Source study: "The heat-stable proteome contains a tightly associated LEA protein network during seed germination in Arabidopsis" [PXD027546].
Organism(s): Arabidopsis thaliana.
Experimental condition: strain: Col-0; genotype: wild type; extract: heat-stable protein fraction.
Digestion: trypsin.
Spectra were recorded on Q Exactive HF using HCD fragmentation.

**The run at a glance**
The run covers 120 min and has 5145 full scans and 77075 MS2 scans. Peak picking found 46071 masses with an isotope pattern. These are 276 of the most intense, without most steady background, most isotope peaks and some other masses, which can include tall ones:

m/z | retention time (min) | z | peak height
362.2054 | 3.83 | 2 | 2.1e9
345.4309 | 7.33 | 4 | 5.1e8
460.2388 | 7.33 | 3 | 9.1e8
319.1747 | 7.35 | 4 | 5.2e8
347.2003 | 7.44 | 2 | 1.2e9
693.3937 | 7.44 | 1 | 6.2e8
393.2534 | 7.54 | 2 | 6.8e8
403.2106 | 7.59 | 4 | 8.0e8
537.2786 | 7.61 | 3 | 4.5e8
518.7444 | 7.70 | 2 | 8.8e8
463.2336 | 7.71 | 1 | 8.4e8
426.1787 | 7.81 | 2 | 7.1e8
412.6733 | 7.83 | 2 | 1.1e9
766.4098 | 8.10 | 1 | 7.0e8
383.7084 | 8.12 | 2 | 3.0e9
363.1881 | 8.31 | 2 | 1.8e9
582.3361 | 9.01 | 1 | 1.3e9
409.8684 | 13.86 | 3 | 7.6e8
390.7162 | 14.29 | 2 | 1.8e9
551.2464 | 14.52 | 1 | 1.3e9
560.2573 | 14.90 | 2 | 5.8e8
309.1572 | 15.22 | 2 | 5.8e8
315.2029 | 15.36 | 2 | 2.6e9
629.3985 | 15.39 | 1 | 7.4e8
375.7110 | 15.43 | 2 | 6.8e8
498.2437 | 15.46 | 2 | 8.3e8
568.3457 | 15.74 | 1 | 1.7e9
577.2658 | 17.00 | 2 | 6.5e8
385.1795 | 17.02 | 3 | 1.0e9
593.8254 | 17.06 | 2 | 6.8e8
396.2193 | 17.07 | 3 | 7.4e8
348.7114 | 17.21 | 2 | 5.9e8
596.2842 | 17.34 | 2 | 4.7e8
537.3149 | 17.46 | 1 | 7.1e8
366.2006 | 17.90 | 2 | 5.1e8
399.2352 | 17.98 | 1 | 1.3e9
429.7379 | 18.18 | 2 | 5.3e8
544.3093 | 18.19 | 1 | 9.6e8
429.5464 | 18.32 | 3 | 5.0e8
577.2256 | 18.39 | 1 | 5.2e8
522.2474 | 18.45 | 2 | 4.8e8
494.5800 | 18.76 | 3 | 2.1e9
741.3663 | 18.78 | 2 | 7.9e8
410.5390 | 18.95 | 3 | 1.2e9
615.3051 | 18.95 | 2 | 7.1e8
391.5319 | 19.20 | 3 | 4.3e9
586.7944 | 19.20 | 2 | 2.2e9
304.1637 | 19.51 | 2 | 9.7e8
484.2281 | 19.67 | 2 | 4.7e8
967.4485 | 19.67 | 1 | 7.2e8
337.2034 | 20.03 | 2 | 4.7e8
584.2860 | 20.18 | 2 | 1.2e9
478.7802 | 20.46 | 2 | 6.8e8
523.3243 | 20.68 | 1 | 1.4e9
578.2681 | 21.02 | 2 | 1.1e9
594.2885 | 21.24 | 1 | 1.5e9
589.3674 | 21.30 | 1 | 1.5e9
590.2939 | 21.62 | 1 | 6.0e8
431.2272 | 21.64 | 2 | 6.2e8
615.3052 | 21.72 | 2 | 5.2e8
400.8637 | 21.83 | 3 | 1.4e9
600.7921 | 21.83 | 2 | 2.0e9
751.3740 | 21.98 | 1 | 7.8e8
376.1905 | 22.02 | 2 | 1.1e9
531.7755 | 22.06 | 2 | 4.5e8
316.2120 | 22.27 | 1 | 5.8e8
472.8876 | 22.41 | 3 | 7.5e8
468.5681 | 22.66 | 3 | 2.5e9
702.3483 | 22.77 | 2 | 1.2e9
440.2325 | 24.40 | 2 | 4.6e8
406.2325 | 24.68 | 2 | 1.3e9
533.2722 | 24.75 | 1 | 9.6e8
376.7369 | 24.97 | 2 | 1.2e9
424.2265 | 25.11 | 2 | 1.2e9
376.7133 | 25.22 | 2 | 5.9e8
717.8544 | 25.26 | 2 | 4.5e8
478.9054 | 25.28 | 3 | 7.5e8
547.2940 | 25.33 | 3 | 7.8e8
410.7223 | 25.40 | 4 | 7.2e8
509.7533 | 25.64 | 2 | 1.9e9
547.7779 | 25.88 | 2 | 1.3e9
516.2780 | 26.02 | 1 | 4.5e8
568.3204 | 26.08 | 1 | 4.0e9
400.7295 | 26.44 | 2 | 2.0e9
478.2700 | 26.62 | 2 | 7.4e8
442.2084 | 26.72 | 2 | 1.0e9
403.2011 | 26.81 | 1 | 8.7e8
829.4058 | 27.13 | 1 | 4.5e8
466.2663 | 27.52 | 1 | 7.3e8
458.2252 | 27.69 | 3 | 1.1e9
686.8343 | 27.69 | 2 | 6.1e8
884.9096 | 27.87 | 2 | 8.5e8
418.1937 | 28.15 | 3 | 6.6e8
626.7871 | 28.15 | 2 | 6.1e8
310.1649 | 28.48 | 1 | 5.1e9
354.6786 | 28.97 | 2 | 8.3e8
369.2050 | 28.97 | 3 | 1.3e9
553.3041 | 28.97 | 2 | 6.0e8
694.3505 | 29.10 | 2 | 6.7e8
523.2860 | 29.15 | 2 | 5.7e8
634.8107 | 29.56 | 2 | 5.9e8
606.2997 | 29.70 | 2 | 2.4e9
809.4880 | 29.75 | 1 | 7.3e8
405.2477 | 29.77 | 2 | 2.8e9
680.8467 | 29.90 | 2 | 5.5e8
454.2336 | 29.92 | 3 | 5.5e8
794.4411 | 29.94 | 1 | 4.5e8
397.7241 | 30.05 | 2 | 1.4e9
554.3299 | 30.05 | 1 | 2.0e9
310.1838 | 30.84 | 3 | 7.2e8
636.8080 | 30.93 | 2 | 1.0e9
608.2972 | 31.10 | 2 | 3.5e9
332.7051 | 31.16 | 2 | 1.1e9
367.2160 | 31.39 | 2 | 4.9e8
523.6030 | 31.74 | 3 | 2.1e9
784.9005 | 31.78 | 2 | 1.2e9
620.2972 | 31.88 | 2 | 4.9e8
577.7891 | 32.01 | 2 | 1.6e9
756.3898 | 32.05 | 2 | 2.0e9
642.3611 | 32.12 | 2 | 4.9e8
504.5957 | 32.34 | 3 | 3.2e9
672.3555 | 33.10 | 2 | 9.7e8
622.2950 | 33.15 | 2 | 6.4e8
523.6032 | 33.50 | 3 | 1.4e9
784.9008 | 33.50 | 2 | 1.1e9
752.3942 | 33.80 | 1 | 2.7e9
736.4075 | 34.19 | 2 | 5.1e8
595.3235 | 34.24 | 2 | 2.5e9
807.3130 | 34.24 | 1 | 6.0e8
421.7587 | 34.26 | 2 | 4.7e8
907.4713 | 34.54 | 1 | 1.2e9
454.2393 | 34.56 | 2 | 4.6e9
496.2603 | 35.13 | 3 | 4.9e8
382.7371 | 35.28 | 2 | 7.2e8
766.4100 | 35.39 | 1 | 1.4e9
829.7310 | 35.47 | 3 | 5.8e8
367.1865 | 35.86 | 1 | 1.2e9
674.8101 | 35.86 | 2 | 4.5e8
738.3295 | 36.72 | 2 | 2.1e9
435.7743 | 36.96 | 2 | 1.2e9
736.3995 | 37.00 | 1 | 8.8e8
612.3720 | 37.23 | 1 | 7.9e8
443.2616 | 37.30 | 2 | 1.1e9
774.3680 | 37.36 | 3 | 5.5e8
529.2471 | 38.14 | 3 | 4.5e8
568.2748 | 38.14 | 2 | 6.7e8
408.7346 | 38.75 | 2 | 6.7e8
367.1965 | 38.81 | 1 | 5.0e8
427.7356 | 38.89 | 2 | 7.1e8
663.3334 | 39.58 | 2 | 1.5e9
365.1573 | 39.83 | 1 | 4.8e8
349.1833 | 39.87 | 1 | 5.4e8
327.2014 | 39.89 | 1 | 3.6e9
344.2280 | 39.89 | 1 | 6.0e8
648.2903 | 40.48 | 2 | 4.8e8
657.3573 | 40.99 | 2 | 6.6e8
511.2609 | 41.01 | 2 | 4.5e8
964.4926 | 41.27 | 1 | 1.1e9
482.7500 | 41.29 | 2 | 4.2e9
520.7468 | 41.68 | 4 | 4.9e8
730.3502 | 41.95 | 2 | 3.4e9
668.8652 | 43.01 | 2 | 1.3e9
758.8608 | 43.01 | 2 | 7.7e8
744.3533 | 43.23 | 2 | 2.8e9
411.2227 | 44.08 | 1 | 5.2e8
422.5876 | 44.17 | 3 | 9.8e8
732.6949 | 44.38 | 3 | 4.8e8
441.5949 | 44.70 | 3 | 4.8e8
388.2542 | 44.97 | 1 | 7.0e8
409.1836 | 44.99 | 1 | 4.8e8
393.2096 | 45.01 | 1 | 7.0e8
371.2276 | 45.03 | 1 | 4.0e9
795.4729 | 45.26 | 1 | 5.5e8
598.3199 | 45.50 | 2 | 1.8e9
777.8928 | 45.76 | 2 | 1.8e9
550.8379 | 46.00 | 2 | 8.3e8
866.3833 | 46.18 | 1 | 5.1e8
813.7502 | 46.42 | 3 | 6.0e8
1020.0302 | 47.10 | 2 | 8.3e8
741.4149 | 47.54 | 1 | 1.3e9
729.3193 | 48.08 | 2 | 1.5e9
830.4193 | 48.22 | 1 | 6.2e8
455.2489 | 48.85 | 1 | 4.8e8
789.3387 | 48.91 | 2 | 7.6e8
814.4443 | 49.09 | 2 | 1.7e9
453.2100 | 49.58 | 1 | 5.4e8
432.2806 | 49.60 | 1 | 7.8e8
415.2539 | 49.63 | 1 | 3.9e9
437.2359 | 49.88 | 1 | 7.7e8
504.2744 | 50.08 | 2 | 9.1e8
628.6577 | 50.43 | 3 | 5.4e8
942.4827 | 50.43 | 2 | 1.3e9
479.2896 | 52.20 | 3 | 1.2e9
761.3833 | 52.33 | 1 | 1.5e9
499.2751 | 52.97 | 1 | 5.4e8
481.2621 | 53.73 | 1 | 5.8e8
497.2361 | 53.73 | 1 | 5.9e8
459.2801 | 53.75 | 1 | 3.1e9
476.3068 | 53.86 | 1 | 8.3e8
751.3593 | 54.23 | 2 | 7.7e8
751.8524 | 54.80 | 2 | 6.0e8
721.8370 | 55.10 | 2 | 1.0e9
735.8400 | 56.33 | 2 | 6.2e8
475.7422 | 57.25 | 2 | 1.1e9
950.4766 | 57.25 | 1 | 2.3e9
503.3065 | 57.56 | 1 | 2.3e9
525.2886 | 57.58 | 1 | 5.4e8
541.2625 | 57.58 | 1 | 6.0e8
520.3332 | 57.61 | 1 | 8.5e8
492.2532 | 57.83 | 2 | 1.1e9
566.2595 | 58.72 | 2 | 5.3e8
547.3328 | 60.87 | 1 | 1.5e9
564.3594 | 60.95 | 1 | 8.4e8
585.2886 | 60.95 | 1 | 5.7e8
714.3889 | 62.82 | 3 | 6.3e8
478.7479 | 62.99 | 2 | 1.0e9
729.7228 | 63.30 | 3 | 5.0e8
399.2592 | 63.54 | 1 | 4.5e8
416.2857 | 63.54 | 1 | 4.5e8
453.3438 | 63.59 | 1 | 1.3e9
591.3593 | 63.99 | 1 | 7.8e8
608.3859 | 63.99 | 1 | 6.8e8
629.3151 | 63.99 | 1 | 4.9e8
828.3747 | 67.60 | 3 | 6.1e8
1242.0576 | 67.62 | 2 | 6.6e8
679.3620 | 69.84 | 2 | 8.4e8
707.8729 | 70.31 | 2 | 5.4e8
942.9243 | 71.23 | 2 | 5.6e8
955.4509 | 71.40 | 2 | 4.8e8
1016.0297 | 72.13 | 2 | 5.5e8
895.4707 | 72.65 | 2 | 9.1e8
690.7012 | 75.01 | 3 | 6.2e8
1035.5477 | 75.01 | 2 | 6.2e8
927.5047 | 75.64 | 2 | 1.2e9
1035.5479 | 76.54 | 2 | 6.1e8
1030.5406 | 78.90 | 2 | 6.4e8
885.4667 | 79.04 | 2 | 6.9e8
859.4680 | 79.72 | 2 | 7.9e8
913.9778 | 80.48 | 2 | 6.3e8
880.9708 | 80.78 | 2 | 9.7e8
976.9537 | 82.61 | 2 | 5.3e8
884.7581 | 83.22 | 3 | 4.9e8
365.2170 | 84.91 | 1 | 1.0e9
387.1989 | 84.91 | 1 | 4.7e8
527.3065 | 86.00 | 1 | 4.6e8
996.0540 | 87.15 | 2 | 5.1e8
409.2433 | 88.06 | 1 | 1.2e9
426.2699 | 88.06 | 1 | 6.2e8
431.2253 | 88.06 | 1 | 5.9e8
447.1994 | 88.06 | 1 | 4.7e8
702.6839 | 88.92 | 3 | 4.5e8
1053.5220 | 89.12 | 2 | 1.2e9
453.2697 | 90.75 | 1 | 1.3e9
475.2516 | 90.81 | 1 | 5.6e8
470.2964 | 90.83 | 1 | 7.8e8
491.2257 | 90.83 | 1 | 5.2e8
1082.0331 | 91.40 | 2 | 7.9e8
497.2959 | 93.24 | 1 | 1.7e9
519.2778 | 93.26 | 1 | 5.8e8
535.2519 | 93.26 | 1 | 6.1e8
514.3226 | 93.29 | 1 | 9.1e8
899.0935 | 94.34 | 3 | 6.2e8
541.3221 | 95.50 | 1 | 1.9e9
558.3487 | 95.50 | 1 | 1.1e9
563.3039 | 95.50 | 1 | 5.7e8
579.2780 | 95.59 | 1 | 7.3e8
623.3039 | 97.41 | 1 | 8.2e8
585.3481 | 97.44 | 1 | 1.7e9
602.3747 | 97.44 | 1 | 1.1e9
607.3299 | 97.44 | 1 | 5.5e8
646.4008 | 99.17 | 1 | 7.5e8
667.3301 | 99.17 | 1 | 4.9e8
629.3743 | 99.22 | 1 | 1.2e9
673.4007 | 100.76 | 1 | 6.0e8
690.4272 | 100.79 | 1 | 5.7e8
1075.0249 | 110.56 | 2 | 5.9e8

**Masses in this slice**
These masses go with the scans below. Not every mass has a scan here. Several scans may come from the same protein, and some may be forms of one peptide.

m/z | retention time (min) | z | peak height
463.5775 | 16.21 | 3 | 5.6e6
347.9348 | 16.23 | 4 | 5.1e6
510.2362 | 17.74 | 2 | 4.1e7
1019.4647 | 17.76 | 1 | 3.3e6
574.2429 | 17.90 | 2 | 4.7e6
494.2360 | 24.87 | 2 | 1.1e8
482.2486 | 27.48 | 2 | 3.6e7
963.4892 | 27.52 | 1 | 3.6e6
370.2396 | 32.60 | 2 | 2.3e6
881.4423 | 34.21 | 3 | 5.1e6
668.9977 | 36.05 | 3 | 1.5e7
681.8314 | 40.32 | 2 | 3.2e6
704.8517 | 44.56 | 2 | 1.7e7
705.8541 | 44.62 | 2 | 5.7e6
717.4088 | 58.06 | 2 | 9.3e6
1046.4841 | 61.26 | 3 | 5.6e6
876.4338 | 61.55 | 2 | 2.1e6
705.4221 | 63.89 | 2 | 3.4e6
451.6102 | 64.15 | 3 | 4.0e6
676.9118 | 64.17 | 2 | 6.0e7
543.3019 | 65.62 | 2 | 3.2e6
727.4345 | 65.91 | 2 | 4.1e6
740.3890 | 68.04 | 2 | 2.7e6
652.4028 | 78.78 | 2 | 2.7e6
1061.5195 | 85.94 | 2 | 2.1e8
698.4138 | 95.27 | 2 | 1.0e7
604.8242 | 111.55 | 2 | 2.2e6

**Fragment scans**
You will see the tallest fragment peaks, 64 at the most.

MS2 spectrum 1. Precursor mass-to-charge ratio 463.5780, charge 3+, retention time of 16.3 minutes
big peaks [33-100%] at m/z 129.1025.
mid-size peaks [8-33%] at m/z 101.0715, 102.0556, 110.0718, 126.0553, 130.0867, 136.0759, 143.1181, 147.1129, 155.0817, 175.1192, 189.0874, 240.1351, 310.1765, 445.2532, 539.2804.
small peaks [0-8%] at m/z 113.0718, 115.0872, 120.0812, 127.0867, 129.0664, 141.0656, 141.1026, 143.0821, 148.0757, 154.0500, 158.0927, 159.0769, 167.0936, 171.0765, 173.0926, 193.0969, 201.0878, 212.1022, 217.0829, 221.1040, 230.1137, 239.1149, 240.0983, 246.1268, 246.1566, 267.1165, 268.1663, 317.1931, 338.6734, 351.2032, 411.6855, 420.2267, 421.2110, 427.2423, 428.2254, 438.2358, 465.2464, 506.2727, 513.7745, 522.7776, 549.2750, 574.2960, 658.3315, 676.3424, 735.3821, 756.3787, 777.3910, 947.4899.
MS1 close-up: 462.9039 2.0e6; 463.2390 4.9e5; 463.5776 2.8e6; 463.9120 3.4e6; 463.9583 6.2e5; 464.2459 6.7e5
Proposed peptide: SEKPGLTHTQYK, high, 99%
Source protein: Coiled-coil domain-containing protein (At1g16210, A0A654EL43)
Interpreted peaks: 101.0715 -> imm. Q, 102.0556 -> imm. E, 110.0718 -> imm. H, 129.1025 -> y1-18, 130.0867 -> y1-17, 136.0759 -> imm. Y, 147.1129 -> y1, 173.0926 -> b3^2+, 189.0874 -> a2, 217.0829 -> b2, 268.1663 -> internal-PGL, 310.1765 -> y2, 338.6734 -> y5^2+, 420.2267 -> y3-18, 421.2110 -> y3-17, 438.2358 -> y3, 465.2464 -> y8-18^2+, 506.2727 -> internal-PGLTH, 513.7745 -> y9-18^2+, 522.7776 -> y9^2+, 539.2804 -> y4, 658.3315 -> y5-18, 676.3424 -> y5, 777.3910 -> y6, 947.4899 -> y8

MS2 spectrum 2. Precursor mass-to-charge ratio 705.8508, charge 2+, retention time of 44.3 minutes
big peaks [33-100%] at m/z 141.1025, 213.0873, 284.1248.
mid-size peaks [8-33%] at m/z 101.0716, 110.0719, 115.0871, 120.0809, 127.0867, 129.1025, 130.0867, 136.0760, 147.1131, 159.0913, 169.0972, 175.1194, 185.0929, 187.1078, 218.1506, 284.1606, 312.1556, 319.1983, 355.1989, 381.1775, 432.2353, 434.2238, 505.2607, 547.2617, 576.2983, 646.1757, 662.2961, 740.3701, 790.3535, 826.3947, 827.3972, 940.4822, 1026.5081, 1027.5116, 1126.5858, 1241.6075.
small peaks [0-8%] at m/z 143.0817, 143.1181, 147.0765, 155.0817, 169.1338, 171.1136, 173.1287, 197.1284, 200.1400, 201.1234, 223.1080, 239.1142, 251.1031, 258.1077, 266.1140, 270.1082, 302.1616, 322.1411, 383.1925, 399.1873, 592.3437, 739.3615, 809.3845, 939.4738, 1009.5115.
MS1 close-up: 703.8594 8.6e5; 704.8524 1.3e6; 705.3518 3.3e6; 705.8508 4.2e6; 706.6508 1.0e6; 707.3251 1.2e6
Proposed peptide: APDVSLSYAADTAK as its M+2 isotope, fairly high, 90%
Source protein: hypothetical protein (AT9943_LOCUS22105, A0A7G2FG44)
Interpreted peaks: 129.1025 -> y1-18, 130.0867 -> y1-17, 136.0760 -> imm. Y, 141.1025 -> a2, 147.1131 -> y1, 169.0972 -> b2, 200.1400 -> y2-18, 201.1234 -> y2-17, 218.1506 -> y2, 258.1077 -> internal-AAD, 266.1140 -> b3-18, 284.1248 -> b3, 312.1556 -> internal-PDV, 319.1983 -> y3, 322.1411 -> internal-SYA, 355.1989 -> a4, 383.1925 -> b4, 399.1873 -> internal-PDVS, 434.2238 -> y4, 505.2607 -> y5, 576.2983 -> y6, 739.3615 -> y7, 740.3701 -> y7 iso1, 826.3947 -> y8, 827.3972 -> y8 iso1, 939.4738 -> y9, 940.4822 -> y9 iso1, 1026.5081 -> y10, 1027.5116 -> y10 iso1

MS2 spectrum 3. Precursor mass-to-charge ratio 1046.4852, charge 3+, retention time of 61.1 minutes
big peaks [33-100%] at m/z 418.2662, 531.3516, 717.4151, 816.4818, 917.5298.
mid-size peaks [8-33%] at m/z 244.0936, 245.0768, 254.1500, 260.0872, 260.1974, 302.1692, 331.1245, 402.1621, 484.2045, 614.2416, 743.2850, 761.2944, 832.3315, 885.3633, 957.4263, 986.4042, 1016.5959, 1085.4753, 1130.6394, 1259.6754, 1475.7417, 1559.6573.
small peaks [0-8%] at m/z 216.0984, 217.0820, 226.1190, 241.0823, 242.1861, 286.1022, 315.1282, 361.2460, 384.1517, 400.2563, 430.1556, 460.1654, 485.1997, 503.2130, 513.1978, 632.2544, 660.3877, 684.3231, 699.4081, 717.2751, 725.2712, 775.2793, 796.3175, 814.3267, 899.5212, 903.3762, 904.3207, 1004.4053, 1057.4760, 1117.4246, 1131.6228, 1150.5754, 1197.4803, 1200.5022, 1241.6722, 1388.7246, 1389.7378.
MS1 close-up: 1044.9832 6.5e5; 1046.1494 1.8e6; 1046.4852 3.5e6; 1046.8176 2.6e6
Proposed peptide: SGDAATEEAATVAGGEDESEENVTVGEIGTLK as its M+1 isotope, high, 99%
Source protein: hypothetical protein (AT9943_LOCUS22105, A0A7G2FG44)
Interpreted peaks: 216.0984 -> internal-EN-28, 217.0820 -> internal-ES, 242.1861 -> y2-18, 244.0936 -> internal-EN, 245.0768 -> internal-ED, 260.0872 -> b3, 260.1974 -> y2, 315.1282 -> internal-GDAA, 331.1245 -> b4, 361.2460 -> y3, 384.1517 -> b5-18, 400.2563 -> y4-18, 402.1621 -> b5, 418.2662 -> y4, 460.1654 -> internal-SEEN, 485.1997 -> b6-18, 503.2130 -> b6, 531.3516 -> y5, 614.2416 -> b7-18, 632.2544 -> b7, 660.3877 -> y6, 699.4081 -> y7-18, 717.4151 -> y7, 743.2850 -> b8-18, 761.2944 -> b8, 814.3267 -> b9-18, 816.4818 -> y8, 832.3315 -> b9, 885.3633 -> b10-18, 899.5212 -> y9-18, 903.3762 -> b10, 917.5298 -> y9, 986.4042 -> b11-18, 1004.4053 -> b11, 1016.5959 -> y10, 1085.4753 -> b12-18, 1130.6394 -> y11, 1241.6722 -> y12-18, 1259.6754 -> y12, 1388.7246 -> y13, 1389.7378 -> y13 iso1, 1475.7417 -> y14

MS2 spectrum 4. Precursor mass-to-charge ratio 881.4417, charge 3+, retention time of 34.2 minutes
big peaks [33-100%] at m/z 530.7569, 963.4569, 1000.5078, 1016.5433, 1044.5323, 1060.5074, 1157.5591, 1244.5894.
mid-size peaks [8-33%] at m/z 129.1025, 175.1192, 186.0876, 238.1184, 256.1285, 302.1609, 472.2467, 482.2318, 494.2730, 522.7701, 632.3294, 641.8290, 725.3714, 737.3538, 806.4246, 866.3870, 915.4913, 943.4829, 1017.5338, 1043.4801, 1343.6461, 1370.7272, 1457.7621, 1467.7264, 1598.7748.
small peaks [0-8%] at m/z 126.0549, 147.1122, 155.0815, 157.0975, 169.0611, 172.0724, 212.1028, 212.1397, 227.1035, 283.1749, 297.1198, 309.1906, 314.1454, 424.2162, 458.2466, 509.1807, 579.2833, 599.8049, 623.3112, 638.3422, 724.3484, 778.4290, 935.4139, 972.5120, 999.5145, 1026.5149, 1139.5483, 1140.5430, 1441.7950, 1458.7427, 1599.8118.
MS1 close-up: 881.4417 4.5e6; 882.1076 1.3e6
Proposed peptide: GQQAPRPAHTPGTVSPPPENEATFR, high, 99%
Source protein: Putative cytochrome c oxidase subunit 6b-like (At1g32710, Q9LPJ2)
Interpreted peaks: 155.0815 -> internal-PG, 169.0611 -> b2-17, 175.1192 -> y1, 186.0876 -> b2, 227.1035 -> internal-PE, 238.1184 -> internal-TPG-18, 256.1285 -> internal-TPG, 297.1198 -> b3-17, 314.1454 -> b3, 472.2467 -> b9^2+, 482.2318 -> b5, 494.2730 -> y4, 522.7701 -> b10^2+, 530.7569 -> y9^2+, 579.2833 -> y10^2+, 599.8049 -> b12^2+, 623.3112 -> y5, 638.3422 -> b6, 737.3538 -> y6, 778.4290 -> a8, 806.4246 -> b8, 866.3870 -> y7, 915.4913 -> a9, 943.4829 -> b9, 963.4569 -> y8, 1016.5433 -> a10, 1026.5149 -> b10-18, 1043.4801 -> y9-17, 1044.5323 -> b10, 1060.5074 -> y9, 1139.5483 -> y10-18, 1140.5430 -> y10-17, 1157.5591 -> y10, 1244.5894 -> y11, 1343.6461 -> y12, 1467.7264 -> b15-18, 1598.7748 -> y15

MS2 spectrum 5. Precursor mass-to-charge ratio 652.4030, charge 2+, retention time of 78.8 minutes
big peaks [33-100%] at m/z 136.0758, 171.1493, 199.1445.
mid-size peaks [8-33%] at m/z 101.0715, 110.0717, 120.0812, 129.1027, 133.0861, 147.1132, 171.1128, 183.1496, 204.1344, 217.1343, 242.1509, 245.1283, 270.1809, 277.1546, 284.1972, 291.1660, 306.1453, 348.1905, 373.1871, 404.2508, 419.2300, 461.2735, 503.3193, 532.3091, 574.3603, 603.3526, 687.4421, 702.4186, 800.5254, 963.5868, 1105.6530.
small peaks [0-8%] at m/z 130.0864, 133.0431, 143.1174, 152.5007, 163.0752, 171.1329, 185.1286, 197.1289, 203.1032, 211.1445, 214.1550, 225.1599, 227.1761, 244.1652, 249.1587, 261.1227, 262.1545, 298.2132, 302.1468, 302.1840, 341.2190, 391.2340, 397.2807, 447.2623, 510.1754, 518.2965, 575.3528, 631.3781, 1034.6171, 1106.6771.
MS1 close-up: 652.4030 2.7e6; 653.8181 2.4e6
Proposed peptide: VVAAYLLAVLSGK, high, 99%
Source protein: Large ribosomal subunit protein P2y (RPP2B, Q9SLF7)
Interpreted peaks: 129.1027 -> y1-18, 130.0864 -> y1-17, 136.0758 -> imm. Y, 143.1174 -> internal-VA-28, 147.1132 -> y1, 171.1128 -> internal-VA, 171.1493 -> a2, 185.1286 -> internal-LA, 199.1445 -> b2, 204.1344 -> y2, 227.1761 -> internal-LL, 242.1509 -> internal-VAA, 249.1587 -> internal-YL-28, 270.1809 -> b3, 277.1546 -> internal-YL, 284.1972 -> internal-LAV, 291.1660 -> y3, 298.2132 -> internal-LLA, 306.1453 -> internal-AAY, 341.2190 -> b4, 348.1905 -> internal-AYL, 397.2807 -> internal-LLAV, 404.2508 -> y4, 419.2300 -> internal-AAYL, 461.2735 -> internal-AYLL, 503.3193 -> y5, 574.3603 -> y6, 687.4421 -> y7, 800.5254 -> y8, 963.5868 -> y9, 1034.6171 -> y10, 1105.6530 -> y11

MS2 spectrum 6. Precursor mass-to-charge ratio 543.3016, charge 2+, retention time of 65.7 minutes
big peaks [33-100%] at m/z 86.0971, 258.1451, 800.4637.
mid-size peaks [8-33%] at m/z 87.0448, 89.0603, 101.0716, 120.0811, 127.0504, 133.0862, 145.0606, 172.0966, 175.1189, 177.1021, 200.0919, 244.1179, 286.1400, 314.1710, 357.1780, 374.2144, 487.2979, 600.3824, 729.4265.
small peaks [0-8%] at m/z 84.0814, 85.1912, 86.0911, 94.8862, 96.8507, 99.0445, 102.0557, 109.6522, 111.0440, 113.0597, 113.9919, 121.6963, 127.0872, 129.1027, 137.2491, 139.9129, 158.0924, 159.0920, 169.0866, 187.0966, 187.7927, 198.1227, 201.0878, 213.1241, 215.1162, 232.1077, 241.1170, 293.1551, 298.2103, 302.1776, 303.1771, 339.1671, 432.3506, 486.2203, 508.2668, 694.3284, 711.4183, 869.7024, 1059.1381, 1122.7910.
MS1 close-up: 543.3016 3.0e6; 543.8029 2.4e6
Proposed peptide: [+57.0215]-DLAELIAAGR, low, 45% or D[+57.0215]LAELIAAGR, very low, 25%
Source protein: Large ribosomal subunit protein P2y (RPP2B, Q9SLF7) (or a close relative), if the peptide is right
Interpreted peaks under the best match: 86.0971 -> imm. L/I, 102.0557 -> imm. E, 145.0606 -> a1, 158.0924 -> y1-17, 175.1189 -> y1, 201.0878 -> internal-AE, 215.1162 -> y2-17, 258.1451 -> a2, 286.1400 -> b2, 298.2103 -> internal-LIA, 303.1771 -> y3, 314.1710 -> internal-LAE, 339.1671 -> b3-18, 357.1780 -> b3, 374.2144 -> y4, 486.2203 -> b4, 487.2979 -> y5, 600.3824 -> y6, 711.4183 -> y7-18, 729.4265 -> y7, 800.4637 -> y8

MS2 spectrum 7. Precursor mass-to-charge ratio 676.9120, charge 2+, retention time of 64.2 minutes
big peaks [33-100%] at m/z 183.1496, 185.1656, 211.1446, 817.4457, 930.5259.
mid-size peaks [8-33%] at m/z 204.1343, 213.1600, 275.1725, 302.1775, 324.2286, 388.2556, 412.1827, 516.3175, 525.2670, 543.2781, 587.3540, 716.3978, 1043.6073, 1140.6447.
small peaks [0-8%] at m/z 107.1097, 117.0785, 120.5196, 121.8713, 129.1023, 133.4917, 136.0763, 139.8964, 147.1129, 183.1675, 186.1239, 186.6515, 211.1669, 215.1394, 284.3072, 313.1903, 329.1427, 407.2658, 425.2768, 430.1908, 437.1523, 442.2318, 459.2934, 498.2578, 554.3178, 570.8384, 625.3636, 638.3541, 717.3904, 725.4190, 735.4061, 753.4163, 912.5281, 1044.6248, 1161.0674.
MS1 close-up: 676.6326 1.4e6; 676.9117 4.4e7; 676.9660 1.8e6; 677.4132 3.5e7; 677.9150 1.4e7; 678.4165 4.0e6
Proposed peptide: LVPLLTEAGAIAGK, high, 99%
Source protein: Glutaredoxin-C2 (GRXC2, Q9FNE2)
Interpreted peaks: 129.1023 -> y1-18, 147.1129 -> y1, 183.1496 -> internal-PL-28, 185.1656 -> a2, 186.1239 -> y2-18, 204.1343 -> y2, 211.1446 -> internal-PL, 213.1600 -> b2, 215.1394 -> internal-LT, 275.1725 -> y3, 313.1903 -> internal-AGAI, 324.2286 -> internal-PLL, 388.2556 -> y4, 425.2768 -> internal-PLLT, 459.2934 -> y5, 516.3175 -> y6, 554.3178 -> internal-PLLTE, 570.8384 -> y12^2+, 587.3540 -> y7, 716.3978 -> y8, 817.4457 -> y9, 912.5281 -> y10-18, 930.5259 -> y10, 1043.6073 -> y11, 1140.6447 -> y12

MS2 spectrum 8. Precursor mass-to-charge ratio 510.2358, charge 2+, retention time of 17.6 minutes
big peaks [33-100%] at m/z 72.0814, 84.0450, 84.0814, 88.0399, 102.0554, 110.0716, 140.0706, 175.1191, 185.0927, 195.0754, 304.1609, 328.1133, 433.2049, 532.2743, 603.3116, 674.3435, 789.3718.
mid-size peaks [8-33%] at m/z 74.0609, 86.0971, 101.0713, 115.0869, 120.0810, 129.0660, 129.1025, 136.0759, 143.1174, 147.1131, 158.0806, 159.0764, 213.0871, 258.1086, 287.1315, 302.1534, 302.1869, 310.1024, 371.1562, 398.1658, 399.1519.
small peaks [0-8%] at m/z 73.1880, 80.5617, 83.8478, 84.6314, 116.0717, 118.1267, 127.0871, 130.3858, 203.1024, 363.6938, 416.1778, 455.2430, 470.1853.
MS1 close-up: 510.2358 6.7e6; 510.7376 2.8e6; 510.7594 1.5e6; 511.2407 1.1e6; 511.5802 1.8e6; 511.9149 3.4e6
Proposed peptide: ETDAAVEER, high, 99%
Source protein: Putative cytochrome c oxidase subunit 6b-like (At1g32710, Q9LPJ2)
Interpreted peaks: 72.0814 -> imm. V, 74.0609 -> imm. T, 84.0450 -> imm. E-18, 88.0399 -> imm. D, 102.0554 -> a1, 175.1191 -> y1, 203.1024 -> a2, 213.0871 -> b2-18, 258.1086 -> internal-DAA, 287.1315 -> y2-17, 302.1534 -> y5^2+, 304.1609 -> y2, 328.1133 -> b3-18, 399.1519 -> b4-18, 416.1778 -> y3-17, 433.2049 -> y3, 470.1853 -> b5-18, 532.2743 -> y4, 603.3116 -> y5, 674.3435 -> y6, 789.3718 -> y7

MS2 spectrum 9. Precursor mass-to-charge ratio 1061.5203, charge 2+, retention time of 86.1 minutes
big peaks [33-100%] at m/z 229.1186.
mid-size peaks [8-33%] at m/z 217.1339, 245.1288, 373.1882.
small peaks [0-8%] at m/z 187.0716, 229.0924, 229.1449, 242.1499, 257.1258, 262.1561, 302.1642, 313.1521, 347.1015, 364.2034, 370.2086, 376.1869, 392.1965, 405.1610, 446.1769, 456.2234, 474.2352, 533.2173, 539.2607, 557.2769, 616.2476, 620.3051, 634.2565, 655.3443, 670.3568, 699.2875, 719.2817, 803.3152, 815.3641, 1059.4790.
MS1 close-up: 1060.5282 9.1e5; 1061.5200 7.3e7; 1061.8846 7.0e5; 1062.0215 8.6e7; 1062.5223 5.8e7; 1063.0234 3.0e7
Proposed peptide: no reliable match

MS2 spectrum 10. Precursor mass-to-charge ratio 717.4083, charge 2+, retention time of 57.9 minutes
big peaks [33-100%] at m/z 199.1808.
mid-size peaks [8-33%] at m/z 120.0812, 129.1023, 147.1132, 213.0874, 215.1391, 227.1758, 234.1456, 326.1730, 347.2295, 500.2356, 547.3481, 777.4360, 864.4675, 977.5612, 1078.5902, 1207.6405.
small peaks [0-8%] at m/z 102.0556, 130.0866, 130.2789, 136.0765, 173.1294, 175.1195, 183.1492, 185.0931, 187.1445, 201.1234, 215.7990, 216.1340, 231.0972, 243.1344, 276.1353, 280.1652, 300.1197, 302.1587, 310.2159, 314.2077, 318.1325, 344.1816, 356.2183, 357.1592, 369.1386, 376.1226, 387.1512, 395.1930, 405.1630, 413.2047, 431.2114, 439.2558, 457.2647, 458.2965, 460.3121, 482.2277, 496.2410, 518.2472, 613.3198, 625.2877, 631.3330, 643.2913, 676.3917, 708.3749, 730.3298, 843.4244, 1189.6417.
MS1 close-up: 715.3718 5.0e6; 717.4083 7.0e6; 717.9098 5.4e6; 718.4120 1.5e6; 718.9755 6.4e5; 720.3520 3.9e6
Proposed peptide: LIETLSTESILSK, high, 99%
Source protein: WPP domain-containing protein 2 (WPP2, Q9C500) (or a close relative)
Interpreted peaks: 102.0556 -> imm. E, 129.1023 -> y1-18, 130.0866 -> y1-17, 147.1132 -> y1, 173.1294 -> internal-LS-28, 187.1445 -> internal-TL-28, 199.1808 -> a2, 201.1234 -> internal-LS, 213.0874 -> internal-ET-18, 215.1391 -> internal-TL, 216.1340 -> y2-18, 227.1758 -> b2, 231.0972 -> internal-ET, 234.1456 -> y2, 243.1344 -> internal-IE, 300.1197 -> internal-STE-18, 314.2077 -> internal-SIL, 318.1325 -> internal-STE, 326.1730 -> internal-IET-18, 344.1816 -> internal-IET, 347.2295 -> y3, 356.2183 -> b3, 405.1630 -> internal-STES, 431.2114 -> internal-ETLS, 439.2558 -> b4-18, 457.2647 -> b4, 460.3121 -> y4, 547.3481 -> y5, 676.3917 -> y6, 777.4360 -> y7, 864.4675 -> y8, 977.5612 -> y9, 1078.5902 -> y10, 1189.6417 -> y11-18, 1207.6405 -> y11

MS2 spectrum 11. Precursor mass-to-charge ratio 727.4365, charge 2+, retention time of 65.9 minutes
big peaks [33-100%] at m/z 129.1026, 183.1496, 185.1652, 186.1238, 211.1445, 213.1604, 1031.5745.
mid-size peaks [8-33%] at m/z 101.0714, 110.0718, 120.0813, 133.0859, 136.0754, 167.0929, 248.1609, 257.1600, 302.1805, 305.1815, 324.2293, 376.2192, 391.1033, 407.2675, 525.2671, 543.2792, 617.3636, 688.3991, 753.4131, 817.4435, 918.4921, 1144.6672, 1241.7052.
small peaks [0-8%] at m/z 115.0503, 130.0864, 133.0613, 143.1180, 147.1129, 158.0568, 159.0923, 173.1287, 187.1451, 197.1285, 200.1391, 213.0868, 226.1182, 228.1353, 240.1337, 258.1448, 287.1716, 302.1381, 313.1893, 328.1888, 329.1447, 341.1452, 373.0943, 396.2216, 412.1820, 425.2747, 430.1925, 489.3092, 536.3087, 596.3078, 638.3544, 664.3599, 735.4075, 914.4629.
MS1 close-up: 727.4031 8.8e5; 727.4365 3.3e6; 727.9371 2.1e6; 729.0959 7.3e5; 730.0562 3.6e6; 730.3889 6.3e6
Compared with scan 7, the neutral mass is about 101.05 Da heavier. Shared peaks include that scan's b2. Shifted by that mass: that scan's y1 to 248.1609 (y2 here), y2 to 305.1815 (y3 here), y3 to 376.2192 (y4 here), y4 to 489.3092 (y5 here), y6 to 617.3636 (y7 here).
Proposed peptide: LVPLLTEAGAIAGKT, high, 99%
Source protein: Glutaredoxin-C2 (GRXC2, Q9FNE2)
Interpreted peaks: 185.1652 -> a2, 213.1604 -> b2, 248.1609 -> y2, 257.1600 -> internal-AGK, 287.1716 -> y3-18, 302.1381 -> internal-TEA, 305.1815 -> y3, 313.1893 -> internal-AGAI, 324.2293 -> internal-PLL, 329.1447 -> internal-EAGA, 376.2192 -> y4, 425.2747 -> internal-PLLT, 489.3092 -> y5, 617.3636 -> y7, 688.3991 -> y8, 817.4435 -> y9, 918.4921 -> y10, 1031.5745 -> y11, 1144.6672 -> y12, 1241.7052 -> y13

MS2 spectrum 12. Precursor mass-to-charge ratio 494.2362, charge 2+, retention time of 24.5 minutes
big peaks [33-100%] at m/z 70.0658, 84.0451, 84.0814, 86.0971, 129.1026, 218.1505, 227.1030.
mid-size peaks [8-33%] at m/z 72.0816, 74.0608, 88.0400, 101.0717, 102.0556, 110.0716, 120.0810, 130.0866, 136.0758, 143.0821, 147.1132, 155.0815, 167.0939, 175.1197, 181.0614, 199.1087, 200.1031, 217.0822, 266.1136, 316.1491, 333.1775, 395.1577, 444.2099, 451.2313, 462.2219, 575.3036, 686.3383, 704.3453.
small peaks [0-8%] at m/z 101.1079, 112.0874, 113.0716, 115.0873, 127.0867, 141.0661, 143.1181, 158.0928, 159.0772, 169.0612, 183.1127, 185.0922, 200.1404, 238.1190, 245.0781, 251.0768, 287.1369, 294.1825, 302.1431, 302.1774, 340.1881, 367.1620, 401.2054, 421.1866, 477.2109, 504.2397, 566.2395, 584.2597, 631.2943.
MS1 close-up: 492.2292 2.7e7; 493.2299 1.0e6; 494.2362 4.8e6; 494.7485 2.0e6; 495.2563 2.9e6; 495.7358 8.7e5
Proposed peptide: EGPEIEDAK, high, 99%
Source protein: Tubulin-folding cofactor A (TFCA, O04350)
Interpreted peaks: 70.0658 -> imm. P, 84.0451 -> imm. E-18, 84.0814 -> imm. K-17, 86.0971 -> imm. L/I, 88.0400 -> imm. D, 101.1079 -> imm. K, 102.0556 -> a1, 127.0867 -> internal-GP-28, 129.1026 -> y1-18, 130.0866 -> y1-17, 147.1132 -> y1, 155.0815 -> internal-GP, 159.0772 -> a2, 169.0612 -> b2-18, 199.1087 -> internal-PE-28, 200.1404 -> y2-18, 217.0822 -> internal-ED-28, 218.1505 -> y2, 227.1030 -> internal-PE, 245.0781 -> internal-ED, 266.1136 -> b3-18, 316.1491 -> y3-17, 333.1775 -> y3, 340.1881 -> internal-PEI, 395.1577 -> b4-18, 401.2054 -> y7^2+, 444.2099 -> y4-18, 462.2219 -> y4, 575.3036 -> y5, 584.2597 -> internal-PEIED, 686.3383 -> y6-18, 704.3453 -> y6

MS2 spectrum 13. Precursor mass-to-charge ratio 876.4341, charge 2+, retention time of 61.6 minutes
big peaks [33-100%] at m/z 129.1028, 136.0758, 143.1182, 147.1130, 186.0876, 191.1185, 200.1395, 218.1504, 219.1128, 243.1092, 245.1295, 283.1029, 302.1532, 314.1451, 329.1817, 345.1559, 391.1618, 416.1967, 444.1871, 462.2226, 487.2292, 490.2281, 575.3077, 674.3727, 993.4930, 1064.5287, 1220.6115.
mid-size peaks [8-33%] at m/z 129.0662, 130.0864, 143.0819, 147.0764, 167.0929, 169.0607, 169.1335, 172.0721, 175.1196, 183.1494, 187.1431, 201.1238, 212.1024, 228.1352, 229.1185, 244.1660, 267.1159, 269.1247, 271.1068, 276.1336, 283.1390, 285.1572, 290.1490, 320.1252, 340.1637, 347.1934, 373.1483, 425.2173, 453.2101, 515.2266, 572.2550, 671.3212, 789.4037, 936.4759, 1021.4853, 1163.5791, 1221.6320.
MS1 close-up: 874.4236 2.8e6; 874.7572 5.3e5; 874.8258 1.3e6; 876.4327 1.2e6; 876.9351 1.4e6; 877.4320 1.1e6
Proposed peptide: FAAGNAGVAGFDVIDEAK, high, 99%
Source protein: Peroxidase 13 (PER13, O49293)
Interpreted peaks: 129.0662 -> internal-AG, 129.1028 -> y1-18, 130.0864 -> y1-17, 143.0819 -> internal-AA, 147.1130 -> y1, 172.0721 -> internal-GN, 186.0876 -> internal-NA, 191.1185 -> a2, 200.1395 -> y2-18, 201.1238 -> y2-17, 218.1504 -> y2, 219.1128 -> b2, 228.1352 -> internal-AGV, 229.1185 -> internal-ID, 243.1092 -> internal-AGN, 276.1336 -> internal-AGF, 285.1572 -> internal-GVAG, 290.1490 -> b3, 314.1451 -> internal-AAGN, 320.1252 -> internal-GFD, 329.1817 -> y3-18, 347.1934 -> y3, 391.1618 -> internal-AGFD, 444.1871 -> b5-17, 462.2226 -> y4, 515.2266 -> b6-17, 572.2550 -> b7-17, 575.3077 -> y5, 671.3212 -> b8-17, 674.3727 -> y6, 789.4037 -> y7, 936.4759 -> y8, 993.4930 -> y9, 1064.5287 -> y10, 1163.5791 -> y11, 1220.6115 -> y12

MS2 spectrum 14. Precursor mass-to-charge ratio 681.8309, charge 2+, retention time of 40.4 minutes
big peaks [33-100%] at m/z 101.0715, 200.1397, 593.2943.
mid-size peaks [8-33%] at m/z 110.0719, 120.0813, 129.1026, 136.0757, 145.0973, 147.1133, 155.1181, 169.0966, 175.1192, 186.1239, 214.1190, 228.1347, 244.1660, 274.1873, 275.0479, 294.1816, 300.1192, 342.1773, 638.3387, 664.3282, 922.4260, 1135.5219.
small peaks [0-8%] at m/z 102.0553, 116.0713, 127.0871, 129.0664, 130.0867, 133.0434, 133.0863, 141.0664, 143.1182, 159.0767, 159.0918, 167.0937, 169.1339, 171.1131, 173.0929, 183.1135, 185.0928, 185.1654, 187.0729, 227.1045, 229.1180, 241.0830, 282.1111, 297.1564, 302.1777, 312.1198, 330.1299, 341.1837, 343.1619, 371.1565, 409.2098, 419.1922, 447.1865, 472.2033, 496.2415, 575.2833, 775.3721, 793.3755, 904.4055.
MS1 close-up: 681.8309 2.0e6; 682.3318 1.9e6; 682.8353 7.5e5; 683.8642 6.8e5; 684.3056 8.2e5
Proposed peptide: [+57.0215]-AVNVEEAPSDFK, fairly high, 90%
Source protein: Peroxiredoxin-2F, mitochondrial (PRXIIF, Q9M7T0)
Interpreted peaks: 101.0715 -> a1, 102.0553 -> imm. E, 120.0813 -> imm. F, 129.0664 -> b1, 129.1026 -> y1-18, 130.0867 -> y1-17, 147.1133 -> y1, 169.0966 -> internal-AP, 185.0928 -> internal-PS, 186.1239 -> internal-VN-28, 200.1397 -> a2, 214.1190 -> internal-VN, 228.1347 -> b2, 229.1180 -> internal-VE, 282.1111 -> internal-PSD-18, 294.1816 -> y2, 300.1192 -> internal-PSD, 312.1198 -> internal-EEA-18, 330.1299 -> internal-EEA, 342.1773 -> b3, 343.1619 -> internal-NVE, 371.1565 -> internal-APSD, 409.2098 -> y3, 447.1865 -> internal-PSDF, 472.2033 -> internal-NVEE, 496.2415 -> y4, 575.2833 -> y5-18, 593.2943 -> y5, 664.3282 -> y6, 793.3755 -> y7, 904.4055 -> y8-18, 922.4260 -> y8, 1135.5219 -> y10

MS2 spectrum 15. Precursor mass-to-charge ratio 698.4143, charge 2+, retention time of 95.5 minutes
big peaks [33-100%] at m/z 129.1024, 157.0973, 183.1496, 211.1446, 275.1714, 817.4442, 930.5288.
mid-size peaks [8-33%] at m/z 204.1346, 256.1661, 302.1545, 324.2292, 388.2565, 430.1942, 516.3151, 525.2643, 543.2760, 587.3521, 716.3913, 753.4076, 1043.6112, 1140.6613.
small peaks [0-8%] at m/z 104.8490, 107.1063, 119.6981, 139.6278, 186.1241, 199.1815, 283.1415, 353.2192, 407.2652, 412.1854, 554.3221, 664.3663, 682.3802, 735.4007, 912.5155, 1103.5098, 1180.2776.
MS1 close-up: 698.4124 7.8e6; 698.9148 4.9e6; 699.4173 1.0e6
Against scan 7, the neutral mass is about 43.00 Da heavier. The peaks in common include that scan's y4, y6, y7, y8, y9, y10, y11 and y12. Shifted by that mass: that scan's b2 to 256.1661.
Proposed peptide: [+43.0058]-LVPLLTEAGAIAGK, fairly high, 85%
Source protein: Glutaredoxin-C2 (GRXC2, Q9FNE2)
Interpreted peaks: 129.1024 -> a1, 157.0973 -> b1, 183.1496 -> internal-PL-28, 186.1241 -> y2-18, 204.1346 -> y2, 211.1446 -> internal-PL, 256.1661 -> b2, 275.1714 -> y3, 324.2292 -> internal-PLL, 353.2192 -> b3, 388.2565 -> y4, 516.3151 -> y6, 554.3221 -> internal-PLLTE, 587.3521 -> y7, 716.3913 -> y8, 817.4442 -> y9, 912.5155 -> y10-18, 930.5288 -> y10, 1043.6112 -> y11, 1140.6613 -> y12

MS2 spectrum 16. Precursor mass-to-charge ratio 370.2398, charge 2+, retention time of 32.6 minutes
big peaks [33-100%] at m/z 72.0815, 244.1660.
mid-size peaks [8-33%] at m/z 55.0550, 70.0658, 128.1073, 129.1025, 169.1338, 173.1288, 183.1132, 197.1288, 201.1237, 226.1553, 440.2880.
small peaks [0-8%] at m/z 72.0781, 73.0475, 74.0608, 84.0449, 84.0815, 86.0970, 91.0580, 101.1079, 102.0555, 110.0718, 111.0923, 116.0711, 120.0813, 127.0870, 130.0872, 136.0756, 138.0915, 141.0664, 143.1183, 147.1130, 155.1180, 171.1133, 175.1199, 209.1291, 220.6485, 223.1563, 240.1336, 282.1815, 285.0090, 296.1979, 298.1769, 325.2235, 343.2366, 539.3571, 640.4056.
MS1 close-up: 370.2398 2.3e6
Proposed peptide: VTVPVPK, high, 99%
Source protein: Coiled-coil domain-containing protein (At1g16210, A0A654EL43)
Interpreted peaks: 70.0658 -> imm. P, 72.0815 -> imm. V, 74.0608 -> imm. T, 84.0815 -> imm. K-17, 101.1079 -> imm. K, 129.1025 -> y1-18, 130.0872 -> y1-17, 147.1130 -> y1, 169.1338 -> internal-VP-28, 173.1288 -> a2, 183.1132 -> b2-18, 197.1288 -> internal-VP, 201.1237 -> b2, 220.6485 -> y4^2+, 226.1553 -> y2-18, 244.1660 -> y2, 282.1815 -> b3-18, 296.1979 -> internal-VPV, 298.1769 -> internal-TVP, 325.2235 -> y3-18, 343.2366 -> y3, 440.2880 -> y4, 539.3571 -> y5, 640.4056 -> y6

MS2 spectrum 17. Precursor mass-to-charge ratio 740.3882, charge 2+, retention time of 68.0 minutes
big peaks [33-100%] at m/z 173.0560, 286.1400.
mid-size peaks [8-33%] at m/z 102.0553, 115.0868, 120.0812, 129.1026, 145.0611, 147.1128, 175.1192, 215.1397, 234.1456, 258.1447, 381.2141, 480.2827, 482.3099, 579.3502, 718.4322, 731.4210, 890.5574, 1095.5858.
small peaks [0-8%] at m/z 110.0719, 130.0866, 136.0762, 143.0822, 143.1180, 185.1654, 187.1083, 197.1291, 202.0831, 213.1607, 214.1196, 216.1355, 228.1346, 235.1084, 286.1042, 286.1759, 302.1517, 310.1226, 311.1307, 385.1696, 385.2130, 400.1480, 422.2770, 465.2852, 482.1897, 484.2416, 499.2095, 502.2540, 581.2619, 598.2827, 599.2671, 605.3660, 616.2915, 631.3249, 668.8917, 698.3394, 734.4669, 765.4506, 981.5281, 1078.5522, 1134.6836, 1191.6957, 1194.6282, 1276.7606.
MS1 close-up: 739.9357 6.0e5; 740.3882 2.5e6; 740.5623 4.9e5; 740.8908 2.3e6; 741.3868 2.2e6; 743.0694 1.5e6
Proposed peptide: [+43.0058]-EIVNSESVVVFSK, fairly high, 90%
Source protein: Glutaredoxin-C2 (GRXC2, Q9FNE2)
Interpreted peaks: 102.0553 -> imm. E, 120.0812 -> imm. F, 129.1026 -> y1-18, 130.0866 -> y1-17, 145.0611 -> a1, 147.1128 -> y1, 173.0560 -> b1, 185.1654 -> internal-IV-28, 187.1083 -> internal-SV, 202.0831 -> internal-NS, 213.1607 -> internal-IV, 214.1196 -> internal-VN, 216.1355 -> y2-18, 234.1456 -> y2, 235.1084 -> internal-FS, 258.1447 -> a2, 286.1400 -> b2, 286.1759 -> internal-SVV, 381.2141 -> y3, 385.2130 -> b3, 480.2827 -> y4, 579.3502 -> y5, 765.4506 -> y7, 981.5281 -> y9, 1078.5522 -> y10-17, 1194.6282 -> y11

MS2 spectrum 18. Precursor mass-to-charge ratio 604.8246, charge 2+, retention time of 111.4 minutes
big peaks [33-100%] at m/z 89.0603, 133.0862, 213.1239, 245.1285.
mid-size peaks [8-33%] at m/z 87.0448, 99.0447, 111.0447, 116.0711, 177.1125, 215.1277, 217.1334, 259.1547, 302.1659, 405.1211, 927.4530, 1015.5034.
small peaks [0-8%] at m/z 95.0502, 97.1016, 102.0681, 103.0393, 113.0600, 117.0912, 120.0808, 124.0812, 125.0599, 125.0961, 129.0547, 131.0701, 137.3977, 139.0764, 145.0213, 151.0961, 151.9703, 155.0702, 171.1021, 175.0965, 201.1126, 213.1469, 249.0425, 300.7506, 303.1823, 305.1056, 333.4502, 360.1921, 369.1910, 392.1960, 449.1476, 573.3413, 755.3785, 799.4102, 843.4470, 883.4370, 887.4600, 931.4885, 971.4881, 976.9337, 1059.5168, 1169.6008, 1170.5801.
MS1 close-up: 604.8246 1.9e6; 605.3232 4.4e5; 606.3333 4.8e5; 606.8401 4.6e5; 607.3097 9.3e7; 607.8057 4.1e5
Proposed peptide: no reliable match

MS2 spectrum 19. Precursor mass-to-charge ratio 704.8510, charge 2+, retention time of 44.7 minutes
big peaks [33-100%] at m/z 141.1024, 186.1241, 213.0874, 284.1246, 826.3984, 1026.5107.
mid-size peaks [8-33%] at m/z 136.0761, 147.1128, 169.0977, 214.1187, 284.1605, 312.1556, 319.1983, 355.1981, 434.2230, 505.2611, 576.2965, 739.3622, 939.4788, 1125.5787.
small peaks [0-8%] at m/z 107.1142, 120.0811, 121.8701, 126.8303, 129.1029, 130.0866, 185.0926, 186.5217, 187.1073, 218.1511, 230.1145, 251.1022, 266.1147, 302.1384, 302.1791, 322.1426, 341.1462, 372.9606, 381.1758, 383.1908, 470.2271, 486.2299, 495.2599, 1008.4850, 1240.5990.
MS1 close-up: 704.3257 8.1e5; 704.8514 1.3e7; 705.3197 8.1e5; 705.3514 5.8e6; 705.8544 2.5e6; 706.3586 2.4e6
Proposed peptide: APDVSLSYAADTAK, high, 99%
Source protein: hypothetical protein (AT9943_LOCUS22105, A0A7G2FG44)
Interpreted peaks: 129.1029 -> y1-18, 130.0866 -> y1-17, 136.0761 -> imm. Y, 141.1024 -> a2, 147.1128 -> y1, 169.0977 -> b2, 185.0926 -> internal-PD-28, 187.1073 -> internal-VS, 213.0874 -> internal-PD, 218.1511 -> y2, 251.1022 -> internal-SY, 266.1147 -> b3-18, 284.1246 -> b3, 312.1556 -> internal-PDV, 319.1983 -> y3, 322.1426 -> internal-SYA, 355.1981 -> a4, 383.1908 -> b4, 434.2230 -> y4, 470.2271 -> b5, 505.2611 -> y5, 576.2965 -> y6, 739.3622 -> y7, 826.3984 -> y8, 939.4788 -> y9, 1008.4850 -> y10-18, 1026.5107 -> y10, 1125.5787 -> y11, 1240.5990 -> y12

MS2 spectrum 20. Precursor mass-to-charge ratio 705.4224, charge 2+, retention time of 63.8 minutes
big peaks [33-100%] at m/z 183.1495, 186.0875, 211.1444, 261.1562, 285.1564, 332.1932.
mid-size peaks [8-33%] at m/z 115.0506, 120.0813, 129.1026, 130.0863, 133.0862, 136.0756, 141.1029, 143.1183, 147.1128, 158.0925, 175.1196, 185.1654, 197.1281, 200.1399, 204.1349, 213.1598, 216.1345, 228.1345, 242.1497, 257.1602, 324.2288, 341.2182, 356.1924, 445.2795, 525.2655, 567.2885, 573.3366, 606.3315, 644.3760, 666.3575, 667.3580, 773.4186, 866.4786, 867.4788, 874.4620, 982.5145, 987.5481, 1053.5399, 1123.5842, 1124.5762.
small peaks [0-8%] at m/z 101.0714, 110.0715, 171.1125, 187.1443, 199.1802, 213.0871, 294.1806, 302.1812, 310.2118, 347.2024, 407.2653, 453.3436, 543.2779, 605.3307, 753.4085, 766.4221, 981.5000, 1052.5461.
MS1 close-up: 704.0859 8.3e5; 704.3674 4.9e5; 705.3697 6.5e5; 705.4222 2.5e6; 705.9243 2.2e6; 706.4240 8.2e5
Proposed peptide: no confident match

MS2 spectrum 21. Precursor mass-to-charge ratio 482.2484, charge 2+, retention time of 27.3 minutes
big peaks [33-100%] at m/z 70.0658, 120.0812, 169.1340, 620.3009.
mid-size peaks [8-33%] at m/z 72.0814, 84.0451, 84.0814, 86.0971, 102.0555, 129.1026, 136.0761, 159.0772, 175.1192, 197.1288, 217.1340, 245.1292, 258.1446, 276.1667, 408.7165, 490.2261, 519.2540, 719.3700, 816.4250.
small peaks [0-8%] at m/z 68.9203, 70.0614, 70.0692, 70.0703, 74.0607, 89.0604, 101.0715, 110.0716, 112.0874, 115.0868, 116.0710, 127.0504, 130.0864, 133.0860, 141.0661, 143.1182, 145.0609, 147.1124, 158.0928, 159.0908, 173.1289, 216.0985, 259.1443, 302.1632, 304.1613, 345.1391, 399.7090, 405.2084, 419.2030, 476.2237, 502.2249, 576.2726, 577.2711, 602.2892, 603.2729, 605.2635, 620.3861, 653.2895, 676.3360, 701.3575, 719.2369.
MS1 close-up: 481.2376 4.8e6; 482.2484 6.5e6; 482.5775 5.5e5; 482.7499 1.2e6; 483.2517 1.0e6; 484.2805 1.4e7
Proposed peptide: FPVTNETR, high, 99%
Source protein: Putative cytochrome c oxidase subunit 6b-like (At1g32710, Q9LPJ2)
Interpreted peaks: 70.0658 -> imm. P, 72.0814 -> imm. V, 74.0607 -> imm. T, 84.0451 -> imm. E-18, 102.0555 -> imm. E, 112.0874 -> imm. R-17, 120.0812 -> imm. F, 158.0928 -> y1-17, 169.1340 -> internal-PV-28, 175.1192 -> y1, 197.1288 -> internal-PV, 216.0985 -> internal-TN, 217.1340 -> a2, 245.1292 -> b2, 276.1667 -> y2, 345.1391 -> internal-TNE, 399.7090 -> y7-18^2+, 405.2084 -> y3, 408.7165 -> y7^2+, 502.2249 -> y4-17, 519.2540 -> y4, 602.2892 -> y5-18, 603.2729 -> y5-17, 620.3009 -> y5, 701.3575 -> y6-18, 719.3700 -> y6, 816.4250 -> y7

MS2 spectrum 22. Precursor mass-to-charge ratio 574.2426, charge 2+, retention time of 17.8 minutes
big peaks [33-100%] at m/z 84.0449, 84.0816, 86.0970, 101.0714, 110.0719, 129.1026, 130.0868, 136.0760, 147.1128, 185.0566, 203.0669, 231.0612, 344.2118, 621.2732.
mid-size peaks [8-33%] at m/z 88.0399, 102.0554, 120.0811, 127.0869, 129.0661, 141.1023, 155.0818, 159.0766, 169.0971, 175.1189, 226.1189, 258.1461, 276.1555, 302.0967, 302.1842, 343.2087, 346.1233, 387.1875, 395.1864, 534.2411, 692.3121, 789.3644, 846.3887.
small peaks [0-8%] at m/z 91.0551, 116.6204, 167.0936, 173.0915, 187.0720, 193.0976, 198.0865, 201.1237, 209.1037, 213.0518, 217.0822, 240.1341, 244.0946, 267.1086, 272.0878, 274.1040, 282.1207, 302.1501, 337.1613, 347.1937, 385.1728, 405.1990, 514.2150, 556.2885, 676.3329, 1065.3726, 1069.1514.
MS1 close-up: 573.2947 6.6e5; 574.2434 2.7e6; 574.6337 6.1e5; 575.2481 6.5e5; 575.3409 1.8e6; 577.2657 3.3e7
Proposed peptide: DDAGPASEEEK, high, 99%
Source protein: WPP domain-containing protein 2 (WPP2, Q9C500)
Interpreted peaks: 84.0449 -> imm. E-18, 84.0816 -> imm. K-17, 88.0399 -> a1, 102.0554 -> imm. E, 129.1026 -> y1-18, 130.0868 -> y1-17, 147.1128 -> y1, 203.0669 -> a2, 213.0518 -> b2-18, 226.1189 -> internal-AGP, 231.0612 -> b2, 244.0946 -> internal-DAG, 258.1461 -> y2-18, 274.1040 -> a3, 276.1555 -> y2, 302.0967 -> b3, 346.1233 -> internal-SEE, 385.1728 -> internal-PASE, 387.1875 -> y3-18, 395.1864 -> y7^2+, 405.1990 -> y3, 514.2150 -> internal-PASEE, 534.2411 -> y4, 621.2732 -> y5, 692.3121 -> y6, 789.3644 -> y7, 846.3887 -> y8

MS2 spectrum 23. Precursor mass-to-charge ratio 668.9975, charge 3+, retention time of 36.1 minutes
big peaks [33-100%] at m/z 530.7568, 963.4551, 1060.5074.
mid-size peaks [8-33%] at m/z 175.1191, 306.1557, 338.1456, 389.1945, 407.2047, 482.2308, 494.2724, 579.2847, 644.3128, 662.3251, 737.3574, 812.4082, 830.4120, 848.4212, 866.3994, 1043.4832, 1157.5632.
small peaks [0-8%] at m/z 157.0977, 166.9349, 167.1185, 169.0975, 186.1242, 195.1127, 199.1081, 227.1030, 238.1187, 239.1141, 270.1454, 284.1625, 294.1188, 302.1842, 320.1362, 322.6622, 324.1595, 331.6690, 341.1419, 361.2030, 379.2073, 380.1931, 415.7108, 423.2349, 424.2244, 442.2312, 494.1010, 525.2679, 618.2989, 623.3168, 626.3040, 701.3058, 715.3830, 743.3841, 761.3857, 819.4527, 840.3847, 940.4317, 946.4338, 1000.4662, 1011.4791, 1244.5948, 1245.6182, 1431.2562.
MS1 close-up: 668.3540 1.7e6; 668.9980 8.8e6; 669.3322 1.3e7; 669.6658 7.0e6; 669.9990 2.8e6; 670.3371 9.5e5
Against scan 4, the neutral mass is about 637.33 Da lighter. The peaks in common include that scan's y6, y7, y8, y9, y9^2+, y10, y10^2+ and y11. Shifted by that mass: scan 4's b8 to 169.0975 (b2 here), b9 to 306.1557 (b3 here), b10 to 407.2047 (b4 here).
Proposed peptide: PAHTPGTVSPPPENEATFR, high, 99%
Source protein: Putative cytochrome c oxidase subunit 6b-like (At1g32710, Q9LPJ2)
Interpreted peaks: 167.1185 -> internal-PP-28, 169.0975 -> b2, 175.1191 -> y1, 195.1127 -> internal-PP, 199.1081 -> internal-TP, 227.1030 -> internal-PE, 239.1141 -> internal-HT, 284.1625 -> internal-VSP, 306.1557 -> b3, 322.6622 -> b7-18^2+, 331.6690 -> b7^2+, 379.2073 -> a4, 389.1945 -> b4-18, 407.2047 -> b4, 415.7108 -> b9-18^2+, 423.2349 -> y3, 442.2312 -> internal-PGTVS, 482.2308 -> y8^2+, 494.2724 -> y4, 530.7568 -> y9^2+, 579.2847 -> y10^2+, 623.3168 -> y5, 644.3128 -> b7-18, 662.3251 -> b7, 737.3574 -> y6, 743.3841 -> b8-18, 761.3857 -> b8, 830.4120 -> b9-18, 848.4212 -> b9, 866.3994 -> y7, 946.4338 -> y8-17, 963.4551 -> y8, 1043.4832 -> y9-17, 1060.5074 -> y9, 1157.5632 -> y10, 1244.5948 -> y11

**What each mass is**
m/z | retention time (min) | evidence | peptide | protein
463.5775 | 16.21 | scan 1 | SEKPGLTHTQYK | Coiled-coil domain-containing protein (A0A654EL43)
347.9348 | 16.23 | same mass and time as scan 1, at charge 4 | SEKPGLTHTQYK | Coiled-coil domain-containing protein (A0A654EL43)
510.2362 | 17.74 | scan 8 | ETDAAVEER | At1g32710
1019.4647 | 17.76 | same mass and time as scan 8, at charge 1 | ETDAAVEER | At1g32710
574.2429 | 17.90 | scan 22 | DDAGPASEEEK | WPP2
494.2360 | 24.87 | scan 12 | EGPEIEDAK | TFCA
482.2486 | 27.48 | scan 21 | FPVTNETR | At1g32710
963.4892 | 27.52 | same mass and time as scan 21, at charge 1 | FPVTNETR | At1g32710
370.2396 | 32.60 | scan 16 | VTVPVPK | Coiled-coil domain-containing protein (A0A654EL43)
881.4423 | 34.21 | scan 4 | GQQAPRPAHTPGTVSPPPENEATFR | At1g32710
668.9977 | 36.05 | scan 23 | PAHTPGTVSPPPENEATFR | At1g32710
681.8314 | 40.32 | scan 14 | [+57.0215]-AVNVEEAPSDFK | PRXIIF
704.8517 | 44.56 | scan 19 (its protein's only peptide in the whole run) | APDVSLSYAADTAK | hypothetical protein (A0A7G2FG44) (rests on one peptide)
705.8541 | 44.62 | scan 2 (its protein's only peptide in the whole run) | APDVSLSYAADTAK as its M+2 isotope | hypothetical protein (A0A7G2FG44) (rests on one peptide)
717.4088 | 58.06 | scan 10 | LIETLSTESILSK | WPP2 (or a close relative)
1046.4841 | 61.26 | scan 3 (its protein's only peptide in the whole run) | SGDAATEEAATVAGGEDESEENVTVGEIGTLK as its M+1 isotope | hypothetical protein (A0A7G2FG44) (rests on one peptide)
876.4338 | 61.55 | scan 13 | FAAGNAGVAGFDVIDEAK | PER13
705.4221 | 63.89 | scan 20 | not assigned | -
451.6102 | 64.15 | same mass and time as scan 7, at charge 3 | LVPLLTEAGAIAGK | GRXC2
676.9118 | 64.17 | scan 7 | LVPLLTEAGAIAGK | GRXC2
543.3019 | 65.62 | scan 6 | [+57.0215]-DLAELIAAGR (only a guess) | RPP2B (or a close relative), if the peptide is right
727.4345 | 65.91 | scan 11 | LVPLLTEAGAIAGKT | GRXC2
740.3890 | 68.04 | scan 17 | [+43.0058]-EIVNSESVVVFSK | GRXC2
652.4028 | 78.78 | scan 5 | VVAAYLLAVLSGK | RPP2B
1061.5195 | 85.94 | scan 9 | not assigned | -
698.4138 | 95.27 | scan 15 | [+43.0058]-LVPLLTEAGAIAGK | GRXC2
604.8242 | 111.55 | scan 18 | not assigned | -

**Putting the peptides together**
- Scans 1 and 16: 2 peptides of Coiled-coil domain-containing protein (At1g16210, A0A654EL43). These scans cover residues 94-100 and 198-209 of its 234 residues.
- Scans 2, 3 and 19: 2 peptides of hypothetical protein (AT9943_LOCUS22105, A0A7G2FG44). These scans cover residues 70-83 and 97-128 of its 135 residues.
- Scans 4, 8, 21 and 23: 4 peptides of Putative cytochrome c oxidase subunit 6b-like (At1g32710, Q9LPJ2). These scans cover residues 23-47 and 56-72 of its 134 residues.
- Scans 7, 11, 15 and 17: 3 peptides of Glutaredoxin-C2 (GRXC2, Q9FNE2). These scans cover residues 8-20 and 92-106 of its 111 residues.
- Scans 10 and 22: 2 peptides of WPP domain-containing protein 2 (WPP2, Q9C500). These scans cover residues 75-87 and 167-177 of its 180 residues. 1 of the peptides could also come from a close relative.